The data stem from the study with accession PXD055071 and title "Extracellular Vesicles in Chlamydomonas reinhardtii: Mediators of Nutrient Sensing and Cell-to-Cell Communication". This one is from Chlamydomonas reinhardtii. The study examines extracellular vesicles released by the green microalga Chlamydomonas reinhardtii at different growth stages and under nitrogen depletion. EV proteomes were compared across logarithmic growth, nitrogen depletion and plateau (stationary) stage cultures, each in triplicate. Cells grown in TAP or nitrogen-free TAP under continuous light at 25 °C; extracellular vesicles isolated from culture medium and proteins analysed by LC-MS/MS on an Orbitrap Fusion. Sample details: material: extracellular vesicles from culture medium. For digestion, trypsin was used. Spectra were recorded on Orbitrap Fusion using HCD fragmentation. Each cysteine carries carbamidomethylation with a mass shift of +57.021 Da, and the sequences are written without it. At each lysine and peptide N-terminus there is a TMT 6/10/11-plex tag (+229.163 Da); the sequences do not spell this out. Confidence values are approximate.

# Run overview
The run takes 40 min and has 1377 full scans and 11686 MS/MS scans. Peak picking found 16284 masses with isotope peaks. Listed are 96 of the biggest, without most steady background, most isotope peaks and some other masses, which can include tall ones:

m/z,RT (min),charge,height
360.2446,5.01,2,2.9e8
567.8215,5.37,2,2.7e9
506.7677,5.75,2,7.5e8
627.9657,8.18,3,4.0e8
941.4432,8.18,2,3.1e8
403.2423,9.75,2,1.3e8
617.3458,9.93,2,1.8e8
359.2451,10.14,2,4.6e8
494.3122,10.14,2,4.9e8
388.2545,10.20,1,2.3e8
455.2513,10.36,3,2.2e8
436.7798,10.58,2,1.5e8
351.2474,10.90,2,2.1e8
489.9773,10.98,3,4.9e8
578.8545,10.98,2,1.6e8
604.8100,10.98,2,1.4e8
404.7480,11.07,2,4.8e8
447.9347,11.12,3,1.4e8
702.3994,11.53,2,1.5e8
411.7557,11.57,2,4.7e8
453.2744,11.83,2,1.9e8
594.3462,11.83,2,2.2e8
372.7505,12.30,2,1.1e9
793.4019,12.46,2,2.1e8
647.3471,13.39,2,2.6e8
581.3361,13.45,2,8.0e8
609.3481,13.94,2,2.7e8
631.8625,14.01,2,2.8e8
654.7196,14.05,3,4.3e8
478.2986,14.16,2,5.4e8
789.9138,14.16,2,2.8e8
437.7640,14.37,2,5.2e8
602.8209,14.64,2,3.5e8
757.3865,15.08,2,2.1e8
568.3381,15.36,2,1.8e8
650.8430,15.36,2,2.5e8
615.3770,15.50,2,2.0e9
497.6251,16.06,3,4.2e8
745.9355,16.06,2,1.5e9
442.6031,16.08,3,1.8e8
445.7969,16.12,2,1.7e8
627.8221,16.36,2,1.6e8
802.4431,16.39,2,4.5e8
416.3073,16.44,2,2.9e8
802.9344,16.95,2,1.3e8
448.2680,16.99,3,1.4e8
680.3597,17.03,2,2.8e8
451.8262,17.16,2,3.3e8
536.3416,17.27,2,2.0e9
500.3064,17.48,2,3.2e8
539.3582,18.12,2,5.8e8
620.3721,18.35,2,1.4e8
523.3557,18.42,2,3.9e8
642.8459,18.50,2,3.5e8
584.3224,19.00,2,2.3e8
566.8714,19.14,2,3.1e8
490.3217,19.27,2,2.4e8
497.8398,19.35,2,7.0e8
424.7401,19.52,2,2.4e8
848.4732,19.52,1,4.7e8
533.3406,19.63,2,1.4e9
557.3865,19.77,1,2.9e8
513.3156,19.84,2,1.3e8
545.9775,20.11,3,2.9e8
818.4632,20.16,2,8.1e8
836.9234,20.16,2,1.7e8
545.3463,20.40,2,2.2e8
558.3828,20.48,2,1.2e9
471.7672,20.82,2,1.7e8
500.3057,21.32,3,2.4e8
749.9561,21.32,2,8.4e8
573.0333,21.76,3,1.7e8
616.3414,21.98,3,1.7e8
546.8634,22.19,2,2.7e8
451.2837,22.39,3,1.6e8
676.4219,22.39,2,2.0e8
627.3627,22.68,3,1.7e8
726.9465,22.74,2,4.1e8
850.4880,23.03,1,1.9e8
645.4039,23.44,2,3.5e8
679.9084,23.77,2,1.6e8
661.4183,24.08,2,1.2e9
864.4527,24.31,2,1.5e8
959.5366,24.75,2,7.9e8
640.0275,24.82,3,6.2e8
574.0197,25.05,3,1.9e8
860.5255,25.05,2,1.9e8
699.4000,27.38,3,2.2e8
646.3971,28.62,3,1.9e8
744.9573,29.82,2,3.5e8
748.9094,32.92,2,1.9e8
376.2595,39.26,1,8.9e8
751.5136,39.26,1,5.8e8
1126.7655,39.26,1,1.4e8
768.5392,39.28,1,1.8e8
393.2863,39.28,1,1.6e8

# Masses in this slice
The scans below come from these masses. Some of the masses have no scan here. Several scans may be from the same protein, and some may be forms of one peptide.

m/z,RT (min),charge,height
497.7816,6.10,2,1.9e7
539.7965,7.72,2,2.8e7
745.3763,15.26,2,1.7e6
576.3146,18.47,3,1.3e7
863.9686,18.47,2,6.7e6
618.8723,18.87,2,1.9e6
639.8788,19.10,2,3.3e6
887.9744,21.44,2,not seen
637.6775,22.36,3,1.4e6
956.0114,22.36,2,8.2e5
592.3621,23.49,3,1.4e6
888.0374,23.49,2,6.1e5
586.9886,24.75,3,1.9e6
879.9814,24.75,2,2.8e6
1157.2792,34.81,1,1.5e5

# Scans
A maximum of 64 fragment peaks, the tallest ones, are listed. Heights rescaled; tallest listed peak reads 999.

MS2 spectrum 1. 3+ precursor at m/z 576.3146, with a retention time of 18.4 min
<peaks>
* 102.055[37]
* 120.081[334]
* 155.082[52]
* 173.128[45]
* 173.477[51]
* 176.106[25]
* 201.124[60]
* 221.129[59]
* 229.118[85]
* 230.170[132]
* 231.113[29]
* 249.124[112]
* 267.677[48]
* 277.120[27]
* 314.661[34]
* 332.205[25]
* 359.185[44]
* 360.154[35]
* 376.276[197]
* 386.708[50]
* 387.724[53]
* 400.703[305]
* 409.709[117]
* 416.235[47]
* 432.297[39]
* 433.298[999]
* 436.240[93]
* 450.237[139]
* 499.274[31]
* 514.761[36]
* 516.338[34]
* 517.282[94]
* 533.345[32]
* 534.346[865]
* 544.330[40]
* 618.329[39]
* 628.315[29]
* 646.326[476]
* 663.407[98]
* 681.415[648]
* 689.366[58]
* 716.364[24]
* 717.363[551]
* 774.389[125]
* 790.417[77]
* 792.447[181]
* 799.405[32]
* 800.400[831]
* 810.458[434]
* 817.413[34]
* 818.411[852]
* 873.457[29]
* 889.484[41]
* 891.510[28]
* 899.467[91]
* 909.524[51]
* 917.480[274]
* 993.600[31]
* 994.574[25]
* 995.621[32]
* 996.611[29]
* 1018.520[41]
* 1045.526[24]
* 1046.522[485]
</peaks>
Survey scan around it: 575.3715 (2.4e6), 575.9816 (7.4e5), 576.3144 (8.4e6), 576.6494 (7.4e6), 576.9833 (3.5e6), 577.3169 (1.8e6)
Sequence: GETEATVEFTGK
Estimated probability: 99%
Fragment assignments: 376.28 (y(1)), 433.30 (y(2)), 534.35 (y(3)), 267.68 (y(3)++), 681.42 (y(4)), 810.46 (y(5)), 909.52 (y(6)), 416.24 (b(2)), 517.28 (b(3)), 646.33 (b(4)), 717.36 (b(5)), 818.41 (b(6)), 917.48 (b(7)), 1046.52 (b(8)), 516.34 (y(3)-H2O), 663.41 (y(4)-H2O), 332.21 (y(4)-H2O++), 792.45 (y(5)-H2O), 891.51 (y(6)-H2O), 499.27 (b(3)-H2O), 628.32 (b(4)-H2O), 800.40 (b(6)-H2O), 899.47 (b(7)-H2O), 618.33 (a(4)), 689.37 (a(5)), 790.42 (a(6)), 889.48 (a(7)), 173.13 (int(TV-CO)), 201.12 (int(TV)), 221.13 (int(FT-CO)), 229.12 (int(VE)), 231.11 (int(FT-H2O)), 249.12 (int(FT)), 277.12 (int(EF)), 102.06 (immonium E), 120.08 (immonium F), 230.17 (whole tag)

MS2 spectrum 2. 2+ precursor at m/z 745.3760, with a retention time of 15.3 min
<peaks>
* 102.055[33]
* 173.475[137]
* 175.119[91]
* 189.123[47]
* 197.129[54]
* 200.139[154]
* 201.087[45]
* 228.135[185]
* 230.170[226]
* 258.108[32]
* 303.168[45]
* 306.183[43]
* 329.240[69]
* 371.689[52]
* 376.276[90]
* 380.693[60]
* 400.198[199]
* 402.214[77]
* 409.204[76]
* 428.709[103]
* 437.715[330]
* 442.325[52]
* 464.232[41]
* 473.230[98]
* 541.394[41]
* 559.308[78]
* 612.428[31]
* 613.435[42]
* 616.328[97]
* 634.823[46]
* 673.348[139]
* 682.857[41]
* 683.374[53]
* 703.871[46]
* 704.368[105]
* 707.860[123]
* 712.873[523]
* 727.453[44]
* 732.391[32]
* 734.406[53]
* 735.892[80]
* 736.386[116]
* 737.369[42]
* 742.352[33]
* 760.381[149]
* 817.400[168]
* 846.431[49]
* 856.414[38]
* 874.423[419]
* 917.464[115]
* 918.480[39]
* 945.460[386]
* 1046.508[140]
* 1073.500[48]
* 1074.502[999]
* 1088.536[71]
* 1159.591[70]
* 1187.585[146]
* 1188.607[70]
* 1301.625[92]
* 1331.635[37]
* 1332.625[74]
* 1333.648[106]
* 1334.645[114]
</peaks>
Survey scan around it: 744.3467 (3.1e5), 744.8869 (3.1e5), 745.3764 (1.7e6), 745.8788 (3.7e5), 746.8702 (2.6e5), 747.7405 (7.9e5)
Sequence: TGGGGGGSGGAEINLG
Estimated probability: 99%
Fragment assignments: 189.12 (y(2)), 303.17 (y(3)), 559.31 (b(5)), 616.33 (b(6)), 673.35 (b(7)), 760.38 (b(8)), 817.40 (b(9)), 874.42 (b(10)), 945.46 (b(11)), 1074.50 (b(12)), 1187.59 (b(13)), 1301.63 (b(14)), 856.41 (b(10)-H2O), 846.43 (a(10)), 917.46 (a(11)), 1046.51 (a(12)), 1159.59 (a(13)), 258.11 (int(GAE)), 102.06 (immonium E), 230.17 (whole tag)

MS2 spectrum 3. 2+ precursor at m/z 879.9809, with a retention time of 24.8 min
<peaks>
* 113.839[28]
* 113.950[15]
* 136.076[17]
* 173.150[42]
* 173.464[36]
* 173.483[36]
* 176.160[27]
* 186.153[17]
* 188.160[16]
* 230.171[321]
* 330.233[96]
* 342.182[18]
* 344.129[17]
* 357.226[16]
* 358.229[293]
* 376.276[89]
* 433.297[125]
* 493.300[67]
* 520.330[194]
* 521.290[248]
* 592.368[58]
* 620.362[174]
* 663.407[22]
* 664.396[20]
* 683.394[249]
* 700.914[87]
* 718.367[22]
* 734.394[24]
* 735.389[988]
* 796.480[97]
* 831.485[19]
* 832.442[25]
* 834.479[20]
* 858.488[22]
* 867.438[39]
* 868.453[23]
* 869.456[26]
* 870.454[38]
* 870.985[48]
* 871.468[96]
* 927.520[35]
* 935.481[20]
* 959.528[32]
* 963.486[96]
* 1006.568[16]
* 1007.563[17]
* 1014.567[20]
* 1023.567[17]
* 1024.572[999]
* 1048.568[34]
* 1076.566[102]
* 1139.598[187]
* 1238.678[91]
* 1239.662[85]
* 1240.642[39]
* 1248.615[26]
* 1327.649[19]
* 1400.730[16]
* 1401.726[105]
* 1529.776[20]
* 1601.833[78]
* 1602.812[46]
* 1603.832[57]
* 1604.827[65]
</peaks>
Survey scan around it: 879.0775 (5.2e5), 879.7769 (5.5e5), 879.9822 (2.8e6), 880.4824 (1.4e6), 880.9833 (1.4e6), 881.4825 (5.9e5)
Sequence: QYVDPMIYSGK
Estimated probability: 99%
Fragment assignments: 376.28 (y(1)), 433.30 (y(2)), 520.33 (y(3)), 683.39 (y(4)), 796.48 (y(5)), 927.52 (y(6)), 1024.57 (y(7)), 1139.60 (y(8)), 1238.68 (y(9)), 1401.73 (y(10)), 358.23 (b(1)), 521.29 (b(2)), 620.36 (b(3)), 735.39 (b(4)), 832.44 (b(5)), 963.49 (b(6)), 1076.57 (b(7)), 1006.57 (y(7)-H2O), 718.37 (b(4)-NH3), 330.23 (a(1)), 493.30 (a(2)), 592.37 (a(3)), 935.48 (a(6)), 1048.57 (a(7)), 871.47 (parent-NH3++), 342.18 (int(PMI)), 344.13 (int(DPM)), 136.08 (immonium Y), 230.17 (whole tag), 1007.56 (y(7)-H2O isotope)

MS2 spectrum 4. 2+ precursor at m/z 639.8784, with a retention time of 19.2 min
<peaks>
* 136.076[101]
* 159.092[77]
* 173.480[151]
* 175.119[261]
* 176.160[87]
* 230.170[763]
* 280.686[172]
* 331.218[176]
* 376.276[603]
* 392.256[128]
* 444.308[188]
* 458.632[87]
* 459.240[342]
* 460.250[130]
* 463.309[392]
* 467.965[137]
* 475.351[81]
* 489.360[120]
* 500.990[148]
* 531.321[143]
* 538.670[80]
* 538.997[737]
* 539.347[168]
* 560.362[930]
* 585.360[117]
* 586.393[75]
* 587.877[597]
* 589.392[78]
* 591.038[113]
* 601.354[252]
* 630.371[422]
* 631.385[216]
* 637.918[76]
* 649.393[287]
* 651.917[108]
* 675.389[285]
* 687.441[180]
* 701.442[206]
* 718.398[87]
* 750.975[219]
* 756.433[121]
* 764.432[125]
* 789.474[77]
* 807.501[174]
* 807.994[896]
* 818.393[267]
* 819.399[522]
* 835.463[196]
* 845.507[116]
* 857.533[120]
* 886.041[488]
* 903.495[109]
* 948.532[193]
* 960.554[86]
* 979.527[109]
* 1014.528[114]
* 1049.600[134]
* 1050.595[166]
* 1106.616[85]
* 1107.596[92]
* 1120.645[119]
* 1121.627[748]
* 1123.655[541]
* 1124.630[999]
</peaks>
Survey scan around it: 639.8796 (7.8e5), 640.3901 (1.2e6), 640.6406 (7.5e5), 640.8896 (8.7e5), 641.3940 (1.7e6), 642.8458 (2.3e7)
Sequence: TLADCLK
Estimated probability: 99%
Fragment assignments: 376.28 (y(1)), 489.36 (y(2)), 649.39 (y(3)), 764.43 (y(4)), 835.46 (y(5)), 948.53 (y(6)), 331.22 (b(1)), 444.31 (b(2)), 630.37 (b(4)), 903.50 (b(6)), 631.39 (y(3)-H2O), 230.17 (whole tag)

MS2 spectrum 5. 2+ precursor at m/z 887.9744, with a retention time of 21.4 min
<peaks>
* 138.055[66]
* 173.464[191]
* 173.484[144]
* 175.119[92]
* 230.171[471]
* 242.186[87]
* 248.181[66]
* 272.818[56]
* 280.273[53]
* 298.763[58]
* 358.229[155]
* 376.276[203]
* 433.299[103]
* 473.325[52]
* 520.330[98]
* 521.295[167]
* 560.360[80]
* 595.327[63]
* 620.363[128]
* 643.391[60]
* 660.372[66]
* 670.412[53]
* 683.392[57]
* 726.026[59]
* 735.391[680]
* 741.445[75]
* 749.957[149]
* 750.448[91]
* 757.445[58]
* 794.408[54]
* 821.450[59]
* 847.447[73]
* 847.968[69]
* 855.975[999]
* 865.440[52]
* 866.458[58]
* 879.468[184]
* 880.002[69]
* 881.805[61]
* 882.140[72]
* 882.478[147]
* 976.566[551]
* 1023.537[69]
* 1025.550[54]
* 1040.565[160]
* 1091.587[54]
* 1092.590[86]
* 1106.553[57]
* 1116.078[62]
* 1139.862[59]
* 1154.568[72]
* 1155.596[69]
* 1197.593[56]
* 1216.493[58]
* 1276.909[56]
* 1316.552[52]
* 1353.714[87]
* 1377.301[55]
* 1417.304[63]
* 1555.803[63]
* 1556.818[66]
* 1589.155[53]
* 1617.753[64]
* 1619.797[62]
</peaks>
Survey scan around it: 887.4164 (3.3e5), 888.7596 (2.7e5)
Compared with scan 3, this peptide measures about 15.99 Da heavier. Shared peaks include that scan's b(1), b(2), b(3), b(4), y(1), y(2), y(3) and y(4). Moved by the same mass: that scan's y(7) to 1040.57, y(8) to 1155.60.
Sequence: QYVDPM[Oxidation]IYSGK
Estimated probability: 99%
Fragment assignments: 376.28 (y(1)), 433.30 (y(2)), 520.33 (y(3)), 683.39 (y(4)), 1040.57 (y(7)), 1155.60 (y(8)), 358.23 (b(1)), 521.30 (b(2)), 620.36 (b(3)), 735.39 (b(4)), 976.57 (y(7)-CH4SO), 1023.54 (y(7)-NH3), 855.98 (parent-CH4SO++), 879.47 (parent-NH3++), 230.17 (whole tag)

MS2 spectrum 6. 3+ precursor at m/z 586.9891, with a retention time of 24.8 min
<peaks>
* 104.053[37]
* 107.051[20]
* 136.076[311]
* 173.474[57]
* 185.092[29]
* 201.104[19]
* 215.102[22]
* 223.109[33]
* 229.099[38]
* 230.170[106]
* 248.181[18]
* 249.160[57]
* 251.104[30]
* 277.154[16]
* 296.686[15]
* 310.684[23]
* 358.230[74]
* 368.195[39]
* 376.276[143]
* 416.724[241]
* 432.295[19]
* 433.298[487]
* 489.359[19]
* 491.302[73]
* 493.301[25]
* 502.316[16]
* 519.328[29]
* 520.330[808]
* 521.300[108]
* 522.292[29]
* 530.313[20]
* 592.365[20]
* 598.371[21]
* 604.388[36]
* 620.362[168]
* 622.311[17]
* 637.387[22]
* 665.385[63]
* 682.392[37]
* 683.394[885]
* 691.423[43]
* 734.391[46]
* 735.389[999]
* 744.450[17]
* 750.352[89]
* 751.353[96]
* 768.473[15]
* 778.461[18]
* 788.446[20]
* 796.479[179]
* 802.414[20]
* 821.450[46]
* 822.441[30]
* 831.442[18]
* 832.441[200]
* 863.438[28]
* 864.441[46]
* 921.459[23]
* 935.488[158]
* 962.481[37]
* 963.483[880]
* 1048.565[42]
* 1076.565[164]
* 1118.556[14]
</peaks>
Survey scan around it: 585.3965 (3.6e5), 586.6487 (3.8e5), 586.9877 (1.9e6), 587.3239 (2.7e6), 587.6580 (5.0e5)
The same neutral mass as scan 3, at another charge and at about the same time. Shared peaks include that scan's b(5), b(6), b(7), y(1), y(2), y(3), y(4) and y(5).
Sequence: QYVDPMIYSGK
Estimated probability: 99%
Fragment assignments: 376.28 (y(1)), 433.30 (y(2)), 520.33 (y(3)), 683.39 (y(4)), 796.48 (y(5)), 358.23 (b(1)), 620.36 (b(3)), 735.39 (b(4)), 832.44 (b(5)), 963.48 (b(6)), 1076.57 (b(7)), 502.32 (y(3)-H2O), 665.39 (y(4)-H2O), 778.46 (y(5)-H2O), 493.30 (a(2)), 592.37 (a(3)), 935.49 (a(6)), 1048.57 (a(7)), 201.10 (int(PM-CO)), 215.10 (int(VD)), 223.11 (int(YS-CO)), 229.10 (int(PM)), 249.16 (int(IY-CO)), 251.10 (int(YS)), 277.15 (int(IY)), 104.05 (immonium M), 136.08 (immonium Y), 230.17 (whole tag)

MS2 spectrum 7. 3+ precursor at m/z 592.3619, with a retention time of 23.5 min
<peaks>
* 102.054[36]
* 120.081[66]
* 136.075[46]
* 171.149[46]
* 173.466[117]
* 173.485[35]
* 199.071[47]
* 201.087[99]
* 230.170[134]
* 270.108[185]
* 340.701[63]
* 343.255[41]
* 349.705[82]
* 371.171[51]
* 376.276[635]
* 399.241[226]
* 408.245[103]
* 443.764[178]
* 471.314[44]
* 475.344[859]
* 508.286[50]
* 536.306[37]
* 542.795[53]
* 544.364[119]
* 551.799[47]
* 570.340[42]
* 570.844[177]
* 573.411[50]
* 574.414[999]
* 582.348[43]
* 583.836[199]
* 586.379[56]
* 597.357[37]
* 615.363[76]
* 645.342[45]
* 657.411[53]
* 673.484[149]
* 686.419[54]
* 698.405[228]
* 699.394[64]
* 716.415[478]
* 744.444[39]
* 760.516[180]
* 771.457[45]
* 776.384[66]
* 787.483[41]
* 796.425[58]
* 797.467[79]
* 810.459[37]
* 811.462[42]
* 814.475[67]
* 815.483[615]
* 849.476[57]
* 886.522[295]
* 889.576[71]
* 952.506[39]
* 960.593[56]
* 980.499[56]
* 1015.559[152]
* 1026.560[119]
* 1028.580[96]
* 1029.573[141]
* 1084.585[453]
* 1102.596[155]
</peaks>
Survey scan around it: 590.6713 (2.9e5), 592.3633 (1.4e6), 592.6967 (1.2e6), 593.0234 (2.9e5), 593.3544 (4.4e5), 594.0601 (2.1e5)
Sequence: IQGSTVAESVVVK
Estimated probability: 99%
Fragment assignments: 376.28 (y(1)), 475.34 (y(2)), 574.41 (y(3)), 673.48 (y(4)), 760.52 (y(5)), 960.59 (y(7)), 343.26 (b(1)), 471.31 (b(2)), 615.36 (b(4)), 716.42 (b(5)), 815.48 (b(6)), 886.52 (b(7)), 1015.56 (b(8)), 1102.60 (b(9)), 597.36 (b(4)-H2O), 698.41 (b(5)-H2O), 699.39 (b(5)-NH3), 797.47 (b(6)-H2O), 1084.59 (b(9)-H2O), 201.09 (int(AE)), 102.05 (immonium E), 230.17 (whole tag)

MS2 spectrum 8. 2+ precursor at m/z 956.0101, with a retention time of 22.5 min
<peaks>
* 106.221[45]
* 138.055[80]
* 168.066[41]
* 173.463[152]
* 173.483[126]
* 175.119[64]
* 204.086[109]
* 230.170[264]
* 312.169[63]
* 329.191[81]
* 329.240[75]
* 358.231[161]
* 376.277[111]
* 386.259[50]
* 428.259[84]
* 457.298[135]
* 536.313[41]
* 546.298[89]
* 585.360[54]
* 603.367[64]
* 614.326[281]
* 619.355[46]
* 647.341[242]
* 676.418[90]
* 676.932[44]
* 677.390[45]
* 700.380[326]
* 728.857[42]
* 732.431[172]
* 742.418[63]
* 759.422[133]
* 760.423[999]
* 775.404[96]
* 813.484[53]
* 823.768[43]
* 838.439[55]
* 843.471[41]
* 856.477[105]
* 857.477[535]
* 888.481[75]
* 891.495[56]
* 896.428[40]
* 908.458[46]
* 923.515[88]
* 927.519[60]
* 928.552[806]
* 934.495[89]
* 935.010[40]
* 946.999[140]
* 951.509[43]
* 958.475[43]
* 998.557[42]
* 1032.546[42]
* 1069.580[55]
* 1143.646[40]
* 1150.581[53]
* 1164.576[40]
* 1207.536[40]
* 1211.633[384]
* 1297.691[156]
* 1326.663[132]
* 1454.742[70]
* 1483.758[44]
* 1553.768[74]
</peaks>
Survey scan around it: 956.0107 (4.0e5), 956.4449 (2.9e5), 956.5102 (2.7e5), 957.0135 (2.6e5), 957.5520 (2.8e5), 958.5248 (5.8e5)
Sequence: QVQN[Deamidated]GVAAALDGEVPGR
Estimated probability: 99%
Fragment assignments: 175.12 (y(1)), 329.19 (y(3)), 428.26 (y(4)), 614.33 (y(6)), 1211.63 (y(13)), 1326.66 (y(14)), 1454.74 (y(15)), 1553.77 (y(16)), 358.23 (b(1)), 457.30 (b(2)), 585.36 (b(3)), 700.38 (b(4)), 856.48 (b(6)), 927.52 (b(7)), 998.56 (b(8)), 1069.58 (b(9)), 1297.69 (b(11)), 1483.76 (b(13)), 312.17 (y(3)-NH3), 947.00 (parent-H2O++), 230.17 (whole tag)

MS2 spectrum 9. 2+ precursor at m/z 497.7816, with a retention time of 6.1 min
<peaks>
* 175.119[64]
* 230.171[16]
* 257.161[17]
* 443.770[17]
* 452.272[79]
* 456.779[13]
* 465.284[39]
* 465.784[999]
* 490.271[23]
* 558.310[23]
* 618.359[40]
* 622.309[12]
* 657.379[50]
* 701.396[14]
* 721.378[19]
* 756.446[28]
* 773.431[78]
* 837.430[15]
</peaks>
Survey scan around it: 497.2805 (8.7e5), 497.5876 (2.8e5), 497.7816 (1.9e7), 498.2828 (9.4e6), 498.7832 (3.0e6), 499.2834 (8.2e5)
Sequence: M[Oxidation]GSTVVR
Estimated probability: 90%
Fragment assignments: 175.12 (y(1)), 618.36 (y(6)), 622.31 (b(4)), 721.38 (b(5)), 257.16 (y(2)-NH3), 558.31 (b(4)-CH4SO), 657.38 (b(5)-CH4SO), 756.45 (b(6)-CH4SO), 465.78 (parent-CH4SO++), 230.17 (whole tag)

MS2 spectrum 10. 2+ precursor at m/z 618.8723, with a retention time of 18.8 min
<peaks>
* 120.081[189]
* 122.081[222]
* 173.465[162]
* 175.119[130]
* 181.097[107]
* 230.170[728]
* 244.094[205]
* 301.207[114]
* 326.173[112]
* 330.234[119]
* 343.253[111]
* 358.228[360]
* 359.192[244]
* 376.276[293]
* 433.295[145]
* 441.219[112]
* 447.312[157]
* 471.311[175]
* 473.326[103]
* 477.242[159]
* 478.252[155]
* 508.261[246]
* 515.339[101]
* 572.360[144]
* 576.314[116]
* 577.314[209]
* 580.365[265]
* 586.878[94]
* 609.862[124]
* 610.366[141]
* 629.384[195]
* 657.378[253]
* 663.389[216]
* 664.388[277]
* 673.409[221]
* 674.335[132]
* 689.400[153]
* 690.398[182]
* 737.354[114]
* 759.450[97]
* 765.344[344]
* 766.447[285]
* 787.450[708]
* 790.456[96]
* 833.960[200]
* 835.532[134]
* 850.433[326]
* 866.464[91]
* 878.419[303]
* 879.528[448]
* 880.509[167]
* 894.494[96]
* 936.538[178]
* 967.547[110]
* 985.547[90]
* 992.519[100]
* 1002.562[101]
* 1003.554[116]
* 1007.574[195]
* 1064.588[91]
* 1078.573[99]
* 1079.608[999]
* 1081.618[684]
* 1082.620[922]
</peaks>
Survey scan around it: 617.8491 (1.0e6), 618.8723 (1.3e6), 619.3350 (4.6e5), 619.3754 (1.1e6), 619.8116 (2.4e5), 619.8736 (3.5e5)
Sequence: QLGEFGK
Estimated probability: 95%
Fragment assignments: 376.28 (y(1)), 433.30 (y(2)), 580.37 (y(3)), 879.53 (y(6)), 358.23 (b(1)), 471.31 (b(2)), 657.38 (b(4)), 330.23 (a(1)), 629.38 (a(4)), 609.86 (parent-H2O++), 610.37 (parent-NH3++), 120.08 (immonium F), 230.17 (whole tag)

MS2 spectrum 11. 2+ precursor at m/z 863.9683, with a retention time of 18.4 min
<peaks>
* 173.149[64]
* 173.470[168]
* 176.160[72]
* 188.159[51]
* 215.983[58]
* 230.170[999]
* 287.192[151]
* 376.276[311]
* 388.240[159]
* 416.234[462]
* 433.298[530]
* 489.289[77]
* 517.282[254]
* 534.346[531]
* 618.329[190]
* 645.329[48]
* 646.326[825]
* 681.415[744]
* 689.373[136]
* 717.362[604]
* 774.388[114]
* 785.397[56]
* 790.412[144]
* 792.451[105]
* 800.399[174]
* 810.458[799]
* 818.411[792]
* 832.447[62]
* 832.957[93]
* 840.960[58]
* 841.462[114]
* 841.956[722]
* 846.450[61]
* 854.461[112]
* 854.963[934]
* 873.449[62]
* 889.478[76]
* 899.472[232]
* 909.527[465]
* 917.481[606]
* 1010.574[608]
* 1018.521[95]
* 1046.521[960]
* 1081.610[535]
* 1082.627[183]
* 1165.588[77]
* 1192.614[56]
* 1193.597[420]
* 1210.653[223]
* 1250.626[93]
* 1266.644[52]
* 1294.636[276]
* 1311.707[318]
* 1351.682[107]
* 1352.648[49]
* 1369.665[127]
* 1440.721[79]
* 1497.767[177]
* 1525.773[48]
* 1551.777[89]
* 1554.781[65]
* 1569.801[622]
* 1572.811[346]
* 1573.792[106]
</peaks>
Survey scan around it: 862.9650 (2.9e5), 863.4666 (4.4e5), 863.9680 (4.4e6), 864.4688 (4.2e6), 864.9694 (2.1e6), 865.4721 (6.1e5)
Same neutral mass as scan 1, at another charge and at about the same time. The peaks in common include scan 1's b(7), b(8), y(1), y(2), y(3), y(4), y(5) and y(6).
Sequence: GETEATVEFTGK
Estimated probability: 99%
Fragment assignments: 376.28 (y(1)), 433.30 (y(2)), 534.35 (y(3)), 681.42 (y(4)), 810.46 (y(5)), 909.53 (y(6)), 1010.57 (y(7)), 1081.61 (y(8)), 1210.65 (y(9)), 1311.71 (y(10)), 287.19 (b(1)), 416.23 (b(2)), 517.28 (b(3)), 646.33 (b(4)), 717.36 (b(5)), 818.41 (b(6)), 917.48 (b(7)), 1046.52 (b(8)), 1193.60 (b(9)), 1294.64 (b(10)), 792.45 (y(5)-H2O), 800.40 (b(6)-H2O), 899.47 (b(7)-H2O), 388.24 (a(2)), 489.29 (a(3)), 618.33 (a(4)), 689.37 (a(5)), 790.41 (a(6)), 1018.52 (a(8)), 1266.64 (a(10)), 854.96 (parent-H2O++), 230.17 (whole tag)

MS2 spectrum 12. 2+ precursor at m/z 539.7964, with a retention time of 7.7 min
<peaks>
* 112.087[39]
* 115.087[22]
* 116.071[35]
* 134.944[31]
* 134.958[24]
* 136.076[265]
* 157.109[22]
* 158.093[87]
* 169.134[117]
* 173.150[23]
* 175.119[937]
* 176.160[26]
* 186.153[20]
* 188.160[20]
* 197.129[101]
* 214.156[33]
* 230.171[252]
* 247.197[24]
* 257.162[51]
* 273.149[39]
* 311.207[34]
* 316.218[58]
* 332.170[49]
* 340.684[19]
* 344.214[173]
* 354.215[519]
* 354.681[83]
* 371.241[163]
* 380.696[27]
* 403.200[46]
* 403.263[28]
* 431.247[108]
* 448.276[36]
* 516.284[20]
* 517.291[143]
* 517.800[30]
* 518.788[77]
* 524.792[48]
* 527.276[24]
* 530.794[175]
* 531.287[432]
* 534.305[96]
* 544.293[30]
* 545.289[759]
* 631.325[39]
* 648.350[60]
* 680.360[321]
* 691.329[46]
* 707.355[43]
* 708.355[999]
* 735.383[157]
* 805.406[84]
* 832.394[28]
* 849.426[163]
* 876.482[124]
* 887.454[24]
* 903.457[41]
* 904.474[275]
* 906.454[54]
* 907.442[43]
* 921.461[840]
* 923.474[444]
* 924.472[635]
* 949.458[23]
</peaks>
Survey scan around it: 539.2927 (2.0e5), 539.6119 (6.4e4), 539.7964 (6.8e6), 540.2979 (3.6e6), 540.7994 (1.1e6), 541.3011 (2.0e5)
Sequence: NSNYPVR
Estimated probability: 99%
Fragment assignments: 175.12 (y(1)), 371.24 (y(3)), 534.31 (y(4)), 648.35 (y(5)), 735.38 (y(6)), 344.21 (b(1)), 431.25 (b(2)), 545.29 (b(3)), 708.36 (b(4)), 805.41 (b(5)), 904.47 (b(6)), 157.11 (y(1)-H2O), 158.09 (y(1)-NH3), 257.16 (y(2)-NH3), 354.22 (y(3)-NH3), 631.33 (y(5)-NH3), 527.28 (b(3)-H2O), 691.33 (b(4)-NH3), 887.45 (b(6)-NH3), 316.22 (a(1)), 517.29 (a(3)), 680.36 (a(4)), 876.48 (a(6)), 530.79 (parent-H2O++), 531.29 (parent-NH3++), 169.13 (int(PV-CO)), 197.13 (int(PV)), 112.09 (immonium R-NH3), 136.08 (immonium Y), 230.17 (whole tag)

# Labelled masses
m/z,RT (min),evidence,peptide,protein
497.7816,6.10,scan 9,M[Oxidation]GSTVVR,Plasma membrane ATPase (A8IFK0)
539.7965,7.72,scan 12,NSNYPVR,Pherophorin domain-containing protein (A0A2K3E1Y4)
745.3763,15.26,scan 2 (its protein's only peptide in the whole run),TGGGGGGSGGAEINLG,Uncharacterized protein (A0A2K3E3B1) (rests on one peptide)
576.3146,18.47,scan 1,GETEATVEFTGK,Plasma membrane ATPase (A8IFK0)
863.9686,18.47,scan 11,GETEATVEFTGK,Plasma membrane ATPase (A8IFK0)
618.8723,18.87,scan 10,QLGEFGK,CCT-theta (A8IF08)
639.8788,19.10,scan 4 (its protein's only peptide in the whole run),TLADCLK,Eukaryotic translation initiation factor 3 subunit K (A8JHW7) (rests on one peptide)
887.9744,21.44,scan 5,QYVDPM[Oxidation]IYSGK,Pherophorin domain-containing protein (A0A2K3E1Y4)
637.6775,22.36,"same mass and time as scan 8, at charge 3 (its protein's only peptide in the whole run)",QVQN[Deamidated]GVAAALDGEVPGR,Lipid-binding serum glycoprotein C-terminal domain-containing protein (A0A2K3DNW6) (rests on one peptide)
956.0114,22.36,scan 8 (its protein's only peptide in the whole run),QVQN[Deamidated]GVAAALDGEVPGR,Lipid-binding serum glycoprotein C-terminal domain-containing protein (A0A2K3DNW6) (rests on one peptide)
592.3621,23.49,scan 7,IQGSTVAESVVVK,CCT-theta (A8IF08)
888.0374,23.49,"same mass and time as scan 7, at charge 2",IQGSTVAESVVVK,CCT-theta (A8IF08)
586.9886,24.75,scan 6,QYVDPMIYSGK,Pherophorin domain-containing protein (A0A2K3E1Y4)
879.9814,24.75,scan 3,QYVDPMIYSGK,Pherophorin domain-containing protein (A0A2K3E1Y4)
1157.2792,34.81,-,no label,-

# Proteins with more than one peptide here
- Scans 1, 9 and 11: 2 peptides of Plasma membrane ATPase (CHLRE_03g164600v5, A8IFK0). These scans cover residues 189-207 of its 1081 residues.
- Scans 3, 5, 6 and 12: 2 peptides of Pherophorin domain-containing protein (CHLRE_02g095150v5, A0A2K3E1Y4). These scans cover residues 200-210 and 658-664 of its 1094 residues.
- Scans 7 and 10: 2 peptides of CCT-theta (CHLRE_03g168450v5, A8IF08). These scans cover residues 208-220 and 423-429 of its 544 residues.